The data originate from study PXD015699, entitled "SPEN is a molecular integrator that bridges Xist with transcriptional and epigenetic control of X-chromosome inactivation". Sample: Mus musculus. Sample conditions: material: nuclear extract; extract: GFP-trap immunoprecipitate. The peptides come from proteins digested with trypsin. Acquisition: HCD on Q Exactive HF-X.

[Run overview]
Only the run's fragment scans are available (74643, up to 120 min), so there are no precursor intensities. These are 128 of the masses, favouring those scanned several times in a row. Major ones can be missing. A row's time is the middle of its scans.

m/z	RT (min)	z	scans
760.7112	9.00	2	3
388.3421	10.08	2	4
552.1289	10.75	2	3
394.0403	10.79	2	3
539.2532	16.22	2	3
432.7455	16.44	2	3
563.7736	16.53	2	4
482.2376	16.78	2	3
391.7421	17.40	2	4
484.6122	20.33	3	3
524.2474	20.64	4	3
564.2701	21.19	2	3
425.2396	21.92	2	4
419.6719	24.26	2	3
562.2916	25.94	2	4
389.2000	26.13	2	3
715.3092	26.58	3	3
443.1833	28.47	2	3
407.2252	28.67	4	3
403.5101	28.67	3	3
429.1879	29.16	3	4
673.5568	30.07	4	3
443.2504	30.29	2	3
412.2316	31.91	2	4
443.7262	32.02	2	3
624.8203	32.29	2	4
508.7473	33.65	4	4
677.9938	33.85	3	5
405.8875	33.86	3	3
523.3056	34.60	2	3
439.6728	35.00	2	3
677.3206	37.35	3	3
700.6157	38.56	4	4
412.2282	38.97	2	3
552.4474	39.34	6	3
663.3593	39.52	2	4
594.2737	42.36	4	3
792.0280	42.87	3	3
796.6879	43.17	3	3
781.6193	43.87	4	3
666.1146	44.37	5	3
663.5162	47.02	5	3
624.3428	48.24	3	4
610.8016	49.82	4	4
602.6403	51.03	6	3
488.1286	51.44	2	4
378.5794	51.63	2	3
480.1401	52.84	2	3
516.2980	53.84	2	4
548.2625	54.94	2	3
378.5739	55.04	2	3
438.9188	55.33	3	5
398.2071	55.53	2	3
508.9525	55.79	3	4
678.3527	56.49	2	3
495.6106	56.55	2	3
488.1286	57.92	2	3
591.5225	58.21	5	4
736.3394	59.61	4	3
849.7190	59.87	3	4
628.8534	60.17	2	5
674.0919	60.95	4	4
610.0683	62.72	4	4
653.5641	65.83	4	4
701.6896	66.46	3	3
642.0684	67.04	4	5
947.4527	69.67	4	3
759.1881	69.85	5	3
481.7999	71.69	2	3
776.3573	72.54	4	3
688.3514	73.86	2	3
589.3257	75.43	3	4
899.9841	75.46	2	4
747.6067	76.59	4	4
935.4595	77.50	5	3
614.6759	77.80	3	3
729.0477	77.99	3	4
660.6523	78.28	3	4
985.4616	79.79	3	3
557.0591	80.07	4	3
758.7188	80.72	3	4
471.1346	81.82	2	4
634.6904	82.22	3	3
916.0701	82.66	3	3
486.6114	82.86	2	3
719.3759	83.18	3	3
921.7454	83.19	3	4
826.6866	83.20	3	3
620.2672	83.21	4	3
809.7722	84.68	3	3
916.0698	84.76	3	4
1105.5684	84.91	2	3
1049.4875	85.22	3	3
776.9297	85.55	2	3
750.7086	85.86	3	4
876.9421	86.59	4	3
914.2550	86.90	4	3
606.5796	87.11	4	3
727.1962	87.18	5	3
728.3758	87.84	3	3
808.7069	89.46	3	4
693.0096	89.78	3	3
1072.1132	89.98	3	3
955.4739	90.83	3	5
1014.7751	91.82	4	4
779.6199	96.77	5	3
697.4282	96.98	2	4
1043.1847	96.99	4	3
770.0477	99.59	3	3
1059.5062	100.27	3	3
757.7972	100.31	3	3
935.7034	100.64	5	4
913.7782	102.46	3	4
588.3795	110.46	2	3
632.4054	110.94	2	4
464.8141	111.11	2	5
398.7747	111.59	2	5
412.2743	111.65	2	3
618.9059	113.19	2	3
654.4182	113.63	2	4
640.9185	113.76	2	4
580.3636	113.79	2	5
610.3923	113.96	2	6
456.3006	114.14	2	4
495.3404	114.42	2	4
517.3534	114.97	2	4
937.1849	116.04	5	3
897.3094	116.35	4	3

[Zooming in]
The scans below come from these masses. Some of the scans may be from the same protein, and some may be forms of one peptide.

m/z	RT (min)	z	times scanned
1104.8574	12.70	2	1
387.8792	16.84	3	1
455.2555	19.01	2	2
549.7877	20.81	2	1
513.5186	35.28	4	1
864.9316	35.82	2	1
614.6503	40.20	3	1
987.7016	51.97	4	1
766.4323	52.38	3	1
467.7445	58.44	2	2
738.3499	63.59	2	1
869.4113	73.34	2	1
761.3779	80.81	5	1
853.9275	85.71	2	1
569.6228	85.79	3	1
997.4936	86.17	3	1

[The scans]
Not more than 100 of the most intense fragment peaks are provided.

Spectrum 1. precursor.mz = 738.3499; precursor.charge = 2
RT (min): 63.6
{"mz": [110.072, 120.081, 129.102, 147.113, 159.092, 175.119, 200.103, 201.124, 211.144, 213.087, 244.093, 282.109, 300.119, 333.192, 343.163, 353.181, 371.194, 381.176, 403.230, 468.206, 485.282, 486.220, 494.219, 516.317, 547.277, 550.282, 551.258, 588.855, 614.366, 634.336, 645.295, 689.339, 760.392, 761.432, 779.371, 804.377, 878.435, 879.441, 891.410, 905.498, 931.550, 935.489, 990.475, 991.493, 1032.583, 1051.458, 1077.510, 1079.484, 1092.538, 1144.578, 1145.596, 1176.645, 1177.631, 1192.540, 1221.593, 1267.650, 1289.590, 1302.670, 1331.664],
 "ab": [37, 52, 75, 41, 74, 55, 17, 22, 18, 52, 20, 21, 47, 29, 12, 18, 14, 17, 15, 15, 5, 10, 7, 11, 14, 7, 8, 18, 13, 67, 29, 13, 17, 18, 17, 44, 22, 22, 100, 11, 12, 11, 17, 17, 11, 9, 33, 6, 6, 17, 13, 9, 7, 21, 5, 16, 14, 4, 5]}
Annotated peaks: {"175.119": "y1", "547.277": "y3", "804.377": "y6", "891.410": "y7", "990.475": "y8", "1077.510": "y9", "1192.540": "y10", "1289.590": "y11", "645.295": "y11++", "486.220": "b5", "381.176": "b4-H2O", "468.206": "b5-H2O", "282.109": "int SPD-H2O", "300.119": "int SPD", "159.092": "immonium W"}
Peptide call: VSPDSVSGAEWWR (high, 99%)
Probable second peptide in the scan: LGEHNIDVLEGNEQFINAAK [z=3] - y1 147.113, y4 403.230, y5 516.317, b5 551.258, b7 779.371, b8 878.435

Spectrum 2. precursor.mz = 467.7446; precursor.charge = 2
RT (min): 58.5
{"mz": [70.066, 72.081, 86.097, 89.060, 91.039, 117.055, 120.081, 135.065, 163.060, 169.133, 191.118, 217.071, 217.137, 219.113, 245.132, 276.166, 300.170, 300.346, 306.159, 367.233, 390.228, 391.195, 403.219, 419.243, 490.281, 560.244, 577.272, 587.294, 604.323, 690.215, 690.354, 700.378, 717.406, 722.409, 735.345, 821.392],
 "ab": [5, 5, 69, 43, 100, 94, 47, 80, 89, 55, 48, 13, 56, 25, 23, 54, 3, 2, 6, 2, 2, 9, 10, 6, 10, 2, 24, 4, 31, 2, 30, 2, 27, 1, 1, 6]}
Annotated peaks: {"276.166": "y2", "391.195": "y3", "577.272": "y4", "690.354": "y5", "821.392": "y6", "245.132": "b2", "560.244": "y4-NH3", "217.137": "a2", "86.097": "immonium L/I"}
Peptide call: LMIWDTR (medium, 75%) / IMIWDTR (very low, 25%)

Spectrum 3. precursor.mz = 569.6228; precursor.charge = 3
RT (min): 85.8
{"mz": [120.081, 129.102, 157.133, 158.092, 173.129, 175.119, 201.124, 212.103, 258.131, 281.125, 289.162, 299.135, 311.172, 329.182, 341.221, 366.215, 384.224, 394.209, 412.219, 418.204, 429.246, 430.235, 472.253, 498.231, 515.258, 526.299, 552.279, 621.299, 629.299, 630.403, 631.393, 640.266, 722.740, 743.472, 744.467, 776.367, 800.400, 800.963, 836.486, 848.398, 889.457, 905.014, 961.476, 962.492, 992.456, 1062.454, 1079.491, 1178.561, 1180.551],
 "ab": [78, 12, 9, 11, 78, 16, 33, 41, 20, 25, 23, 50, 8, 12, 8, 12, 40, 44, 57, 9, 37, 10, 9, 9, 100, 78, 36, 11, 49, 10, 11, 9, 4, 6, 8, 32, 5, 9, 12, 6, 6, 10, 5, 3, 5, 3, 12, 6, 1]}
Annotated peaks: {"175.119": "y1", "289.162": "y2", "418.204": "y3", "515.258": "y4", "258.131": "y4++", "629.299": "y5", "776.367": "y6", "889.457": "y7", "992.456": "y8", "1079.491": "y9", "1178.561": "y10", "201.124": "b2", "329.182": "b3", "430.235": "b4", "158.092": "y1-NH3", "498.231": "y4-NH3", "311.172": "b3-H2O", "412.219": "b4-H2O", "800.400": "b8-H2O", "173.129": "a2", "212.103": "int NP", "472.253": "int LFNP", "120.081": "immonium F"}
Peptide call: SIQTVVSCLFNPENR (high, 99%)

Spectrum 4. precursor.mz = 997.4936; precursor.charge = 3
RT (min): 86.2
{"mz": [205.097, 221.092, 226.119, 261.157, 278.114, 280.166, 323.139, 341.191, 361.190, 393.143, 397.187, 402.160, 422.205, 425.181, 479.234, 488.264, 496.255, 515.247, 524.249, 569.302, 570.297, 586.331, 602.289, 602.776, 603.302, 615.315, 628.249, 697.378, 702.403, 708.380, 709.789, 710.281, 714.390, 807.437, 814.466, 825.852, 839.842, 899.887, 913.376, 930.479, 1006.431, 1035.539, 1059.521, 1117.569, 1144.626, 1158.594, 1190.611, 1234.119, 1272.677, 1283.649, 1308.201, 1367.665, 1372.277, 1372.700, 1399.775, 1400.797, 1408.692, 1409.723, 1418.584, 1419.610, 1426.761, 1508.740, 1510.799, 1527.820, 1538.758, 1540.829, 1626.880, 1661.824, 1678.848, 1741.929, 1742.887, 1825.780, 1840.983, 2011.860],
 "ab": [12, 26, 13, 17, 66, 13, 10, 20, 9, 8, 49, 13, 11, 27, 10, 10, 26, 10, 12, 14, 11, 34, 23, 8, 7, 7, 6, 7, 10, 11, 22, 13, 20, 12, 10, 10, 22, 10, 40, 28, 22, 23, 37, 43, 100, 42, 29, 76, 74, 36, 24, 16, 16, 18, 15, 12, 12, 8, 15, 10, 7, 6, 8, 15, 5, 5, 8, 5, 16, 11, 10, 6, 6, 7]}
Annotated peaks: {"341.191": "y3", "488.264": "y4", "930.479": "y8", "1059.521": "y9", "1158.594": "y10", "1399.775": "y12", "1527.820": "y13", "1626.880": "y14", "1741.929": "y15", "1840.983": "y16", "1035.539": "y18++", "1190.611": "y20++", "1234.119": "y21++", "1283.649": "y22++", "221.092": "b2", "278.114": "b3", "425.181": "b4", "524.249": "b5", "1510.799": "y13-NH3", "397.187": "a4", "496.255": "a5", "393.143": "int YND"}
Peptide call: GYGFVSFYNDVDVQKIVESQINFHGK (high, 99%)

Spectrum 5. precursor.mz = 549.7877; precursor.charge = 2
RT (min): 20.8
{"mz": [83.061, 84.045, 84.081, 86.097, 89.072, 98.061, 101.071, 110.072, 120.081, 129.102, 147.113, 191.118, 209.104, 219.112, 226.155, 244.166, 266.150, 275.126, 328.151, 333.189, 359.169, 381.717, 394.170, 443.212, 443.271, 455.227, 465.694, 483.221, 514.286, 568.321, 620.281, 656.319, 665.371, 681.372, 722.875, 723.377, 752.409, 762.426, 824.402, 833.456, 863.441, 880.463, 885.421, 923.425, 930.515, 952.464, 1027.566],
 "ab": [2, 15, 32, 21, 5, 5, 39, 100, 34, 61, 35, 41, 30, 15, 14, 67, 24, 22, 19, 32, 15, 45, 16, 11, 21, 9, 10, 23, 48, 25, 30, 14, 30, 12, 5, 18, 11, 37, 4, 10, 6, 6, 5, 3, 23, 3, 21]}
Annotated peaks: {"147.113": "y1", "681.372": "y6", "752.409": "y7", "880.463": "y8", "219.112": "b2", "656.319": "b6", "824.402": "b8", "952.464": "b9", "129.102": "y1-H2O", "863.441": "y8-NH3", "191.118": "a2", "84.045": "immonium Q-NH3", "84.081": "immonium K-NH3", "101.071": "immonium Q", "110.072": "immonium H", "120.081": "immonium F"}
Peptide call: AFQAHTPAQK (high, 99%)
Probable second peptide in the scan: HAHHHPPAPPPAAGPR [z=3] - b2 209.104, b4 483.221, y6 568.321, b5 620.281, y7 665.371, y8 762.426, b8 885.421, y10 930.515, y11 1027.566

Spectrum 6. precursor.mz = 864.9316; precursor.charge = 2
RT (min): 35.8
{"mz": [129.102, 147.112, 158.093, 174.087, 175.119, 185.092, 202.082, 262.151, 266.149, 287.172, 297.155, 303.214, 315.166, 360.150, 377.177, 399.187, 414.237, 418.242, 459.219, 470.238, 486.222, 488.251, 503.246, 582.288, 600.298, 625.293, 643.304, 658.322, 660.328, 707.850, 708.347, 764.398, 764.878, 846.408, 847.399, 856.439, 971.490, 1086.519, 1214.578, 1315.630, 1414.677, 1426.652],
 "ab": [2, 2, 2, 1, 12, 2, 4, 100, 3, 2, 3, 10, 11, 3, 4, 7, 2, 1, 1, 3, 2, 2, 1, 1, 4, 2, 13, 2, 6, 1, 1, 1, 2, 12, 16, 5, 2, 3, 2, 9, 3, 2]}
Annotated peaks: {"175.119": "y1", "303.214": "y2", "418.242": "y3", "971.490": "y7", "1086.519": "y8", "1214.578": "y9", "1315.630": "y10", "658.322": "y10++", "1414.677": "y11", "707.850": "y11++", "764.398": "y12++", "202.082": "b2", "315.166": "b3", "414.237": "b4", "1426.652": "b12", "158.093": "y1-NH3", "297.155": "b3-H2O", "174.087": "a2", "287.172": "a3", "708.347": "y11++ 13C"}
Peptide call: NSLVTQDDYFKDKR (high, 99%)

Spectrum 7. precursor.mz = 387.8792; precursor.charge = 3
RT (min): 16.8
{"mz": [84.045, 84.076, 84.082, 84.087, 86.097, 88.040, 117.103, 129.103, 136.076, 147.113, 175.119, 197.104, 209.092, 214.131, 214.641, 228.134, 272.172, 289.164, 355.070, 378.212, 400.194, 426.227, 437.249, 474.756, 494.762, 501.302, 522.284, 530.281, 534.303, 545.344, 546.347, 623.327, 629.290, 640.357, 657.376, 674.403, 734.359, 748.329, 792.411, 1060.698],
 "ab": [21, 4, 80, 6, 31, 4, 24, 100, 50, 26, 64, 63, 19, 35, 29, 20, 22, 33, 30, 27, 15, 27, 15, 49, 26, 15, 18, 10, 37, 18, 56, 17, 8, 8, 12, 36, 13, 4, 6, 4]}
Annotated peaks: {"175.119": "y1", "272.172": "y2", "214.641": "y3++", "640.357": "y5", "426.227": "y7++", "474.756": "y8++", "214.131": "b2", "522.284": "b5", "734.359": "b7", "623.327": "y5-NH3", "197.104": "b2-NH3", "88.040": "immonium D"}
Peptide call: GRPPNPDRPR (high, 99%)

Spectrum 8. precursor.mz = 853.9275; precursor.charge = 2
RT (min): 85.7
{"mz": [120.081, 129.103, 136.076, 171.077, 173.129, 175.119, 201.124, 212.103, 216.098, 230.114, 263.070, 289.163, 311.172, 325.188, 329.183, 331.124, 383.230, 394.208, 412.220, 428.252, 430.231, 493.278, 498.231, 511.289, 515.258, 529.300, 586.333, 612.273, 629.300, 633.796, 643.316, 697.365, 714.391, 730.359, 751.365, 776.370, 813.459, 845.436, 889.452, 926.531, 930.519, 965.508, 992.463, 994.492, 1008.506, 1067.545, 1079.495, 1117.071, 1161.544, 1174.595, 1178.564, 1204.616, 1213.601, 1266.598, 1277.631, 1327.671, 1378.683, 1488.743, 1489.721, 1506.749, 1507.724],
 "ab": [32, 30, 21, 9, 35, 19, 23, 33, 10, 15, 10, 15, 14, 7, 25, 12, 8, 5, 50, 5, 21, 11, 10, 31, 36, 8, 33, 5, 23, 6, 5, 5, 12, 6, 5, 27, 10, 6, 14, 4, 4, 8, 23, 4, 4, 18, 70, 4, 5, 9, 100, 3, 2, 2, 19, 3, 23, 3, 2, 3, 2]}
The same neutral mass as scan 3, in a different charge state and at about the same time. Shared peaks include that scan's y2, y4, y5, y6, y7, y8, y9 and y10.
Annotated peaks: {"175.119": "y1", "289.163": "y2", "515.258": "y4", "629.300": "y5", "776.370": "y6", "889.452": "y7", "992.463": "y8", "1079.495": "y9", "1178.564": "y10", "1277.631": "y11", "1378.683": "y12", "1506.749": "y13", "201.124": "b2", "329.183": "b3", "430.231": "b4", "529.300": "b5", "498.231": "y4-NH3", "612.273": "y5-NH3", "1161.544": "y10-NH3", "1489.721": "y13-NH3", "311.172": "b3-H2O", "412.220": "b4-H2O", "511.289": "b5-H2O", "1174.595": "b11-H2O", "173.129": "a2", "212.103": "int NP", "230.114": "int QT", "428.252": "int QTVV", "120.081": "immonium F"}
Peptide call: SIQTVVSCLFNPENR (high, 99%)

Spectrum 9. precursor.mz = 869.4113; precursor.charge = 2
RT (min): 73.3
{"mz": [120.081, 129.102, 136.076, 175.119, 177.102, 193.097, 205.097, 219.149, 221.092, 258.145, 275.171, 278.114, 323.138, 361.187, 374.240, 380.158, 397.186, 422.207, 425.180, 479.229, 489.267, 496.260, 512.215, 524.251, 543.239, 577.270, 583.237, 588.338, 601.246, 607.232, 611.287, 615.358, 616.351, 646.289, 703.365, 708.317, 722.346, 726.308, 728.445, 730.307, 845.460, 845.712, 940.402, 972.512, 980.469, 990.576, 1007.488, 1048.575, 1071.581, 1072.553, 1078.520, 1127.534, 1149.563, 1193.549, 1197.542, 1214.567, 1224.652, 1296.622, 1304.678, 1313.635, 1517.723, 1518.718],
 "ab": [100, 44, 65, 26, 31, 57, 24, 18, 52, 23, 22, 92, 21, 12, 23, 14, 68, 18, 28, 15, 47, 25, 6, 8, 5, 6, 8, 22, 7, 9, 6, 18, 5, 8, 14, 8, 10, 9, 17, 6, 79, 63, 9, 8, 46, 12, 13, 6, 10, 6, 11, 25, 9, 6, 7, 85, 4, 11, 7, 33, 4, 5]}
Relative to scan 4, this peptide measures about 1252.65 Da lighter. The peaks in common include that scan's b2, b3, b4 and b5. Moved by the same mass: that scan's y13 to 275.171 (y2 here), y15 to 489.267 (y4 here), y16 to 588.338 (y5 here).
Annotated peaks: {"275.171": "y2", "374.240": "y3", "489.267": "y4", "588.338": "y5", "703.365": "y6", "980.469": "y8", "1127.534": "y9", "1214.567": "y10", "1313.635": "y11", "1517.723": "y13", "221.092": "b2", "278.114": "b3", "425.180": "b4", "524.251": "b5", "611.287": "b6", "129.102": "y1-H2O", "258.145": "y2-NH3", "1197.542": "y10-NH3", "1296.622": "y11-NH3", "722.346": "y12-NH3++", "193.097": "a2", "397.186": "a4", "177.102": "int GF-CO", "205.097": "int GF", "512.215": "int SFYN", "120.081": "immonium F", "136.076": "immonium Y", "1518.718": "y13 13C"}
Peptide call: GYGFVSFYNDVDVQK (high, 99%)

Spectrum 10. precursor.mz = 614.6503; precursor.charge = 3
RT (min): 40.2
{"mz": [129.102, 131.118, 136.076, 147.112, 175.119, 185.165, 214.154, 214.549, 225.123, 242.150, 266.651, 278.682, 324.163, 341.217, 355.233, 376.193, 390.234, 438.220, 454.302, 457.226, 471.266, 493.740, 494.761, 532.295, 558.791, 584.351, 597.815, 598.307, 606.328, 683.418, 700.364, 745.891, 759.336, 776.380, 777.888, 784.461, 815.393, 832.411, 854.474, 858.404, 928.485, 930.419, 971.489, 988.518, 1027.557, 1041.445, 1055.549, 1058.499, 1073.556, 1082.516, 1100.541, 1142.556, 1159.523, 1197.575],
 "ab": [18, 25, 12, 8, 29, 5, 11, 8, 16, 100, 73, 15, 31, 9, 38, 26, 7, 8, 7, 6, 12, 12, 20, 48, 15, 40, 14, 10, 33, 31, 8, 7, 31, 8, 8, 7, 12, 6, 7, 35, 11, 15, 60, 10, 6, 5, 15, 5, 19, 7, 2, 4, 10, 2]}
Annotated peaks: {"147.112": "y1", "390.234": "y3", "700.364": "y5", "815.393": "y6", "930.419": "y7", "1159.523": "y9", "471.266": "b4", "584.351": "b5", "683.418": "b6", "784.461": "b7", "1027.557": "b9", "129.102": "y1-H2O", "1041.445": "y8-NH3", "136.076": "immonium Y"}
Peptide call: LRNSLVTQDDYFKDK (high, 99%)

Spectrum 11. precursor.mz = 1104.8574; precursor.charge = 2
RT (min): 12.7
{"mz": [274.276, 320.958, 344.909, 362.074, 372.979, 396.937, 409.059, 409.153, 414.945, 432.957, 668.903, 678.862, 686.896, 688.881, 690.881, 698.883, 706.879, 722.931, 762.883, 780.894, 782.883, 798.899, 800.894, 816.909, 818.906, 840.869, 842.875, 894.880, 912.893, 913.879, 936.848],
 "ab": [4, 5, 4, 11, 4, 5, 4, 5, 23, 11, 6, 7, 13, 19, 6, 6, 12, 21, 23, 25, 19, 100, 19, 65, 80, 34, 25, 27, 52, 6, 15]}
Annotated peaks: -
Peptide call: no reliable match

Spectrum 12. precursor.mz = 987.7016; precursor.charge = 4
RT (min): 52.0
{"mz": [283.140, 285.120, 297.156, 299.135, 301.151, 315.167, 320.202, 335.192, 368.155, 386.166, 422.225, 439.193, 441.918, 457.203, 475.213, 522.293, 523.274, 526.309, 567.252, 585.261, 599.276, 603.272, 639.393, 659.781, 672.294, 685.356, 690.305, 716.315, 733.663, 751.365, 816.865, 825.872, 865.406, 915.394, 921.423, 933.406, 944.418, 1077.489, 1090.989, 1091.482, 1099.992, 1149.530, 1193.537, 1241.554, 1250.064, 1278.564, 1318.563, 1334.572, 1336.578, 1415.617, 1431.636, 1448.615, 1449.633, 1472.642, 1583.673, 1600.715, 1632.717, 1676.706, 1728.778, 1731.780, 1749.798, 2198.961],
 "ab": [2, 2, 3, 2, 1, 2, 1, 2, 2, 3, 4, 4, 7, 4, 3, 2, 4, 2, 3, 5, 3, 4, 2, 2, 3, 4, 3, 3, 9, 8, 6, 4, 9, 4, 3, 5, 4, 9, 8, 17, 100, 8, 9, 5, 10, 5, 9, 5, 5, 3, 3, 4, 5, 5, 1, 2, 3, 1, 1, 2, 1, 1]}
Annotated peaks: {"335.192": "y3", "422.225": "y4", "523.274": "y5", "751.365": "y7", "865.406": "y8", "1077.489": "y10", "1278.564": "y12", "1415.617": "y13", "1472.642": "y14", "1600.715": "y15", "1728.778": "y16", "2198.961": "y21", "1099.992": "y21++", "733.663": "y21+++", "1149.530": "y22++", "1250.064": "y24++", "475.213": "b6", "603.272": "b8", "690.305": "b9", "933.406": "b11", "1336.578": "b16", "1749.798": "b20", "1583.673": "y15-NH3", "1090.989": "y21-H2O++", "1091.482": "y21-NH3++", "1241.554": "y24-NH3++", "299.135": "b4-H2O", "386.166": "b5-H2O", "457.203": "b6-H2O", "585.261": "b8-H2O", "672.294": "b9-H2O", "915.394": "b11-H2O", "1318.563": "b16-H2O", "1431.636": "b17-H2O", "1632.717": "b19-H2O", "1731.780": "b20-H2O", "283.140": "int NSV-H2O", "297.156": "int SLN-H2O", "301.151": "int NSV", "315.167": "int SLN", "599.276": "int PTNSAQ"}
Peptide call: AGTSSAGASGWTSAGSLNSVPTNSAQQGHNSPDNPMTSSTK (fairly high, 90%)

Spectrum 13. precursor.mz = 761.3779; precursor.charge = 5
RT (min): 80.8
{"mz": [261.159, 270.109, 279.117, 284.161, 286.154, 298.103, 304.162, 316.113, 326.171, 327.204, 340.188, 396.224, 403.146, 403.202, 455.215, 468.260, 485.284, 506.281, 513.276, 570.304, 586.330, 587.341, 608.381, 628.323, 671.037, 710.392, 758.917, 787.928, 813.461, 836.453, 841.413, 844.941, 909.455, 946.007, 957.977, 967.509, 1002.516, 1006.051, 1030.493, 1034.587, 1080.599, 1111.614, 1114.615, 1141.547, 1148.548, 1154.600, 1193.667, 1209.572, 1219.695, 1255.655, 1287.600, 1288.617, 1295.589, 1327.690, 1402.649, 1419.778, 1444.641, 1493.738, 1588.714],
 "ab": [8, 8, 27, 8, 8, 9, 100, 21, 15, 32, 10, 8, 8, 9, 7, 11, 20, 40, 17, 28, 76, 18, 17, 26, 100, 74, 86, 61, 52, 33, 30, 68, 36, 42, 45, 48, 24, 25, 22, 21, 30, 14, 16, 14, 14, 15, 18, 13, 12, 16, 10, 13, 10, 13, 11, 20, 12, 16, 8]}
Annotated peaks: {"570.304": "y6", "967.509": "y9", "1080.599": "y10", "1193.667": "y11", "1419.778": "y13", "710.392": "y13++", "758.917": "y14++", "506.281": "y14+++", "844.941": "y16++", "909.455": "y17++", "327.204": "b3", "513.276": "b4", "1255.655": "b11", "957.977": "b17++", "485.284": "a4", "270.109": "int DGP", "298.103": "int GEE-H2O", "316.113": "int GEE", "340.188": "int PEL", "403.146": "int SAED"}
Peptide call: LNVWDLSKIGEEQSAEDAEDGPPELLFIHGGHTAK (fairly high, 90%)

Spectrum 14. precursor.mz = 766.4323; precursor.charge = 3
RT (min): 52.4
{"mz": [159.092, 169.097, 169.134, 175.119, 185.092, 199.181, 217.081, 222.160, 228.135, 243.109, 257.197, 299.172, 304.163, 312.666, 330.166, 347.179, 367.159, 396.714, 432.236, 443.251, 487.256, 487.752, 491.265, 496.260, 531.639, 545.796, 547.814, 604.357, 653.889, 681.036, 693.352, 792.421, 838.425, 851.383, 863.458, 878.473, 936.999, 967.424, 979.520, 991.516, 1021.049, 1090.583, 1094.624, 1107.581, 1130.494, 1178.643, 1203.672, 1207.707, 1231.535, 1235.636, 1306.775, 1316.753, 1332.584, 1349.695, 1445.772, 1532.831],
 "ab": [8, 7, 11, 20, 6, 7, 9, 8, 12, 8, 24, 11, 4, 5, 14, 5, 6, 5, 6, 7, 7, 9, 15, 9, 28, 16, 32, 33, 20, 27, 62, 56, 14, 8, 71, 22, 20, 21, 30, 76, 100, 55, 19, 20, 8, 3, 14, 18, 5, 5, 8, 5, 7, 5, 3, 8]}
Annotated peaks: {"175.119": "y1", "304.163": "y2", "693.352": "y6", "347.179": "y6++", "792.421": "y7", "396.714": "y7++", "863.458": "y8", "432.236": "y8++", "991.516": "y9", "496.260": "y9++", "1090.583": "y10", "545.796": "y10++", "1203.672": "y11", "1316.753": "y12", "1532.831": "y14", "936.999": "y18++", "1021.049": "y20++", "681.036": "y20+++", "257.197": "b2", "491.265": "b10++", "1094.624": "b11", "547.814": "b11++", "1207.707": "b12", "604.357": "b12++", "1306.775": "b13", "653.889": "b13++", "487.256": "y9-H2O++", "487.752": "y9-NH3++", "169.097": "int PA", "185.092": "int PS", "217.081": "int SE", "228.135": "int VQ", "330.166": "int SEL", "443.251": "int SELI"}
Peptide call: KKPAGPSVSELIVQAVSSSKER (high, 99%)
Probable second peptide in the scan: AINQQTGAFVEISR [z=2] - b3 299.172, y8 878.473, y9 979.520, y10 1107.581, y11 1235.636

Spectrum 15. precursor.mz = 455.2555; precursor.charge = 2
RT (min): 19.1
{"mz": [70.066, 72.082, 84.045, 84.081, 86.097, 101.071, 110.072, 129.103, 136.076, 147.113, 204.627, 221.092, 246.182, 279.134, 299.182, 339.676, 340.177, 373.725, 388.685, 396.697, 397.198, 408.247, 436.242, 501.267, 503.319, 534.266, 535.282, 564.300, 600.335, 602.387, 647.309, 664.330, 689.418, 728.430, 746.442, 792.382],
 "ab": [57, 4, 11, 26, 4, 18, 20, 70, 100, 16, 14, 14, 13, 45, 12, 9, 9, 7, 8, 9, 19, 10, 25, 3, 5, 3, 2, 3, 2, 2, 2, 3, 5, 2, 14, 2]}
Annotated peaks: {"147.113": "y1", "246.182": "y2", "503.319": "y4", "602.387": "y5", "689.418": "y6", "746.442": "y7", "373.725": "y7++", "221.092": "b2", "535.282": "b5", "664.330": "b6", "129.103": "y1-H2O", "728.430": "y7-H2O", "647.309": "b6-NH3", "72.082": "immonium V", "84.045": "immonium E-H2O", "84.081": "immonium K-NH3", "136.076": "immonium Y"}
Peptide call: YGSVKEVK (high, 99%)

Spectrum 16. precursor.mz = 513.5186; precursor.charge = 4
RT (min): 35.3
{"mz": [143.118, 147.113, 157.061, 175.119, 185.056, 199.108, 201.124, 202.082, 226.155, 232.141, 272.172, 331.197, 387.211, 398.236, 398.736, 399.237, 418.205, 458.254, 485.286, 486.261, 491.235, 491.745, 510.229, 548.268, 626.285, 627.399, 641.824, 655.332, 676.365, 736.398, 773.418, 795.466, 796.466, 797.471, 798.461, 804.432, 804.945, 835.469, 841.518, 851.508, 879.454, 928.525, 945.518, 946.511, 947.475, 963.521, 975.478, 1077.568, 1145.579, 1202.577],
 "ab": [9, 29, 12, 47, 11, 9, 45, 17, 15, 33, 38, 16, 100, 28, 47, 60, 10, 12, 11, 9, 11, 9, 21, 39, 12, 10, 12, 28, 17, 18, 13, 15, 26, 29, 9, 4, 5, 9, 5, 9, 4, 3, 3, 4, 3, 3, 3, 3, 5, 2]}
Annotated peaks: {"147.113": "y1", "548.268": "y5", "676.365": "y6", "773.418": "y7", "387.211": "y7++", "975.478": "y9", "1145.579": "y11", "641.824": "y12++", "804.432": "y15++", "202.082": "b2", "185.056": "b2-NH3"}
Peptide call: SNNQVLLHGISDPKTDGQK (high, 99%)

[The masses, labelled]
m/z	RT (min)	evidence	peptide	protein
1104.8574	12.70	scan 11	no label	-
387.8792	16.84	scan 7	GRPPNPDRPR	Baz2b
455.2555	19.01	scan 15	YGSVKEVK	Dazl (or a close relative)
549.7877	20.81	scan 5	AFQAHTPAQK	Baz2b
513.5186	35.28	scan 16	SNNQVLLHGISDPKTDGQK	Baz2b
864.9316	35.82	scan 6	NSLVTQDDYFKDKR	Dazl
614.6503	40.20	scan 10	LRNSLVTQDDYFKDK	Dazl
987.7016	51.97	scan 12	AGTSSAGASGWTSAGSLNSVPTNSAQQGHNSPDNPMTSSTK	-
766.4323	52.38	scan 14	KKPAGPSVSELIVQAVSSSKER	H1-1
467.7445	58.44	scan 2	LMIWDTR (I or L uncertain)	Rbbp7 (or a close relative)
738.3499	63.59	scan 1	VSPDSVSGAEWWR	Baz2b
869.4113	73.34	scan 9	GYGFVSFYNDVDVQK	Dazl
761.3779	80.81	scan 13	LNVWDLSKIGEEQSAEDAEDGPPELLFIHGGHTAK	Rbbp7
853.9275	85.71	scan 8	SIQTVVSCLFNPENR	Dazl
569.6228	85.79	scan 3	SIQTVVSCLFNPENR	Dazl
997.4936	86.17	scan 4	GYGFVSFYNDVDVQKIVESQINFHGK	Dazl

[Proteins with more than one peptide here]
- Scans 1, 5, 7 and 16: 4 peptides of Bromodomain adjacent to zinc finger domain protein 2B (Baz2b, A2AUY4). These scans cover residues 59-71, 249-267, 763-772 and 1118-1127 of its 2123 residues.
- Scans 2 and 13: 2 peptides of Histone-binding protein RBBP7 (Rbbp7, Q60973). These scans cover residues 251-257 and 341-375 of its 425 residues. 1 of the peptides could also come from a close relative.
- Scans 3, 4, 6, 8, 9, 10 and 15: 6 peptides of Deleted in azoospermia-like (Dazl, Q64368). These scans cover residues 63-70, 81-106 and 251-281 of its 298 residues. 1 of the peptides could also come from a close relative.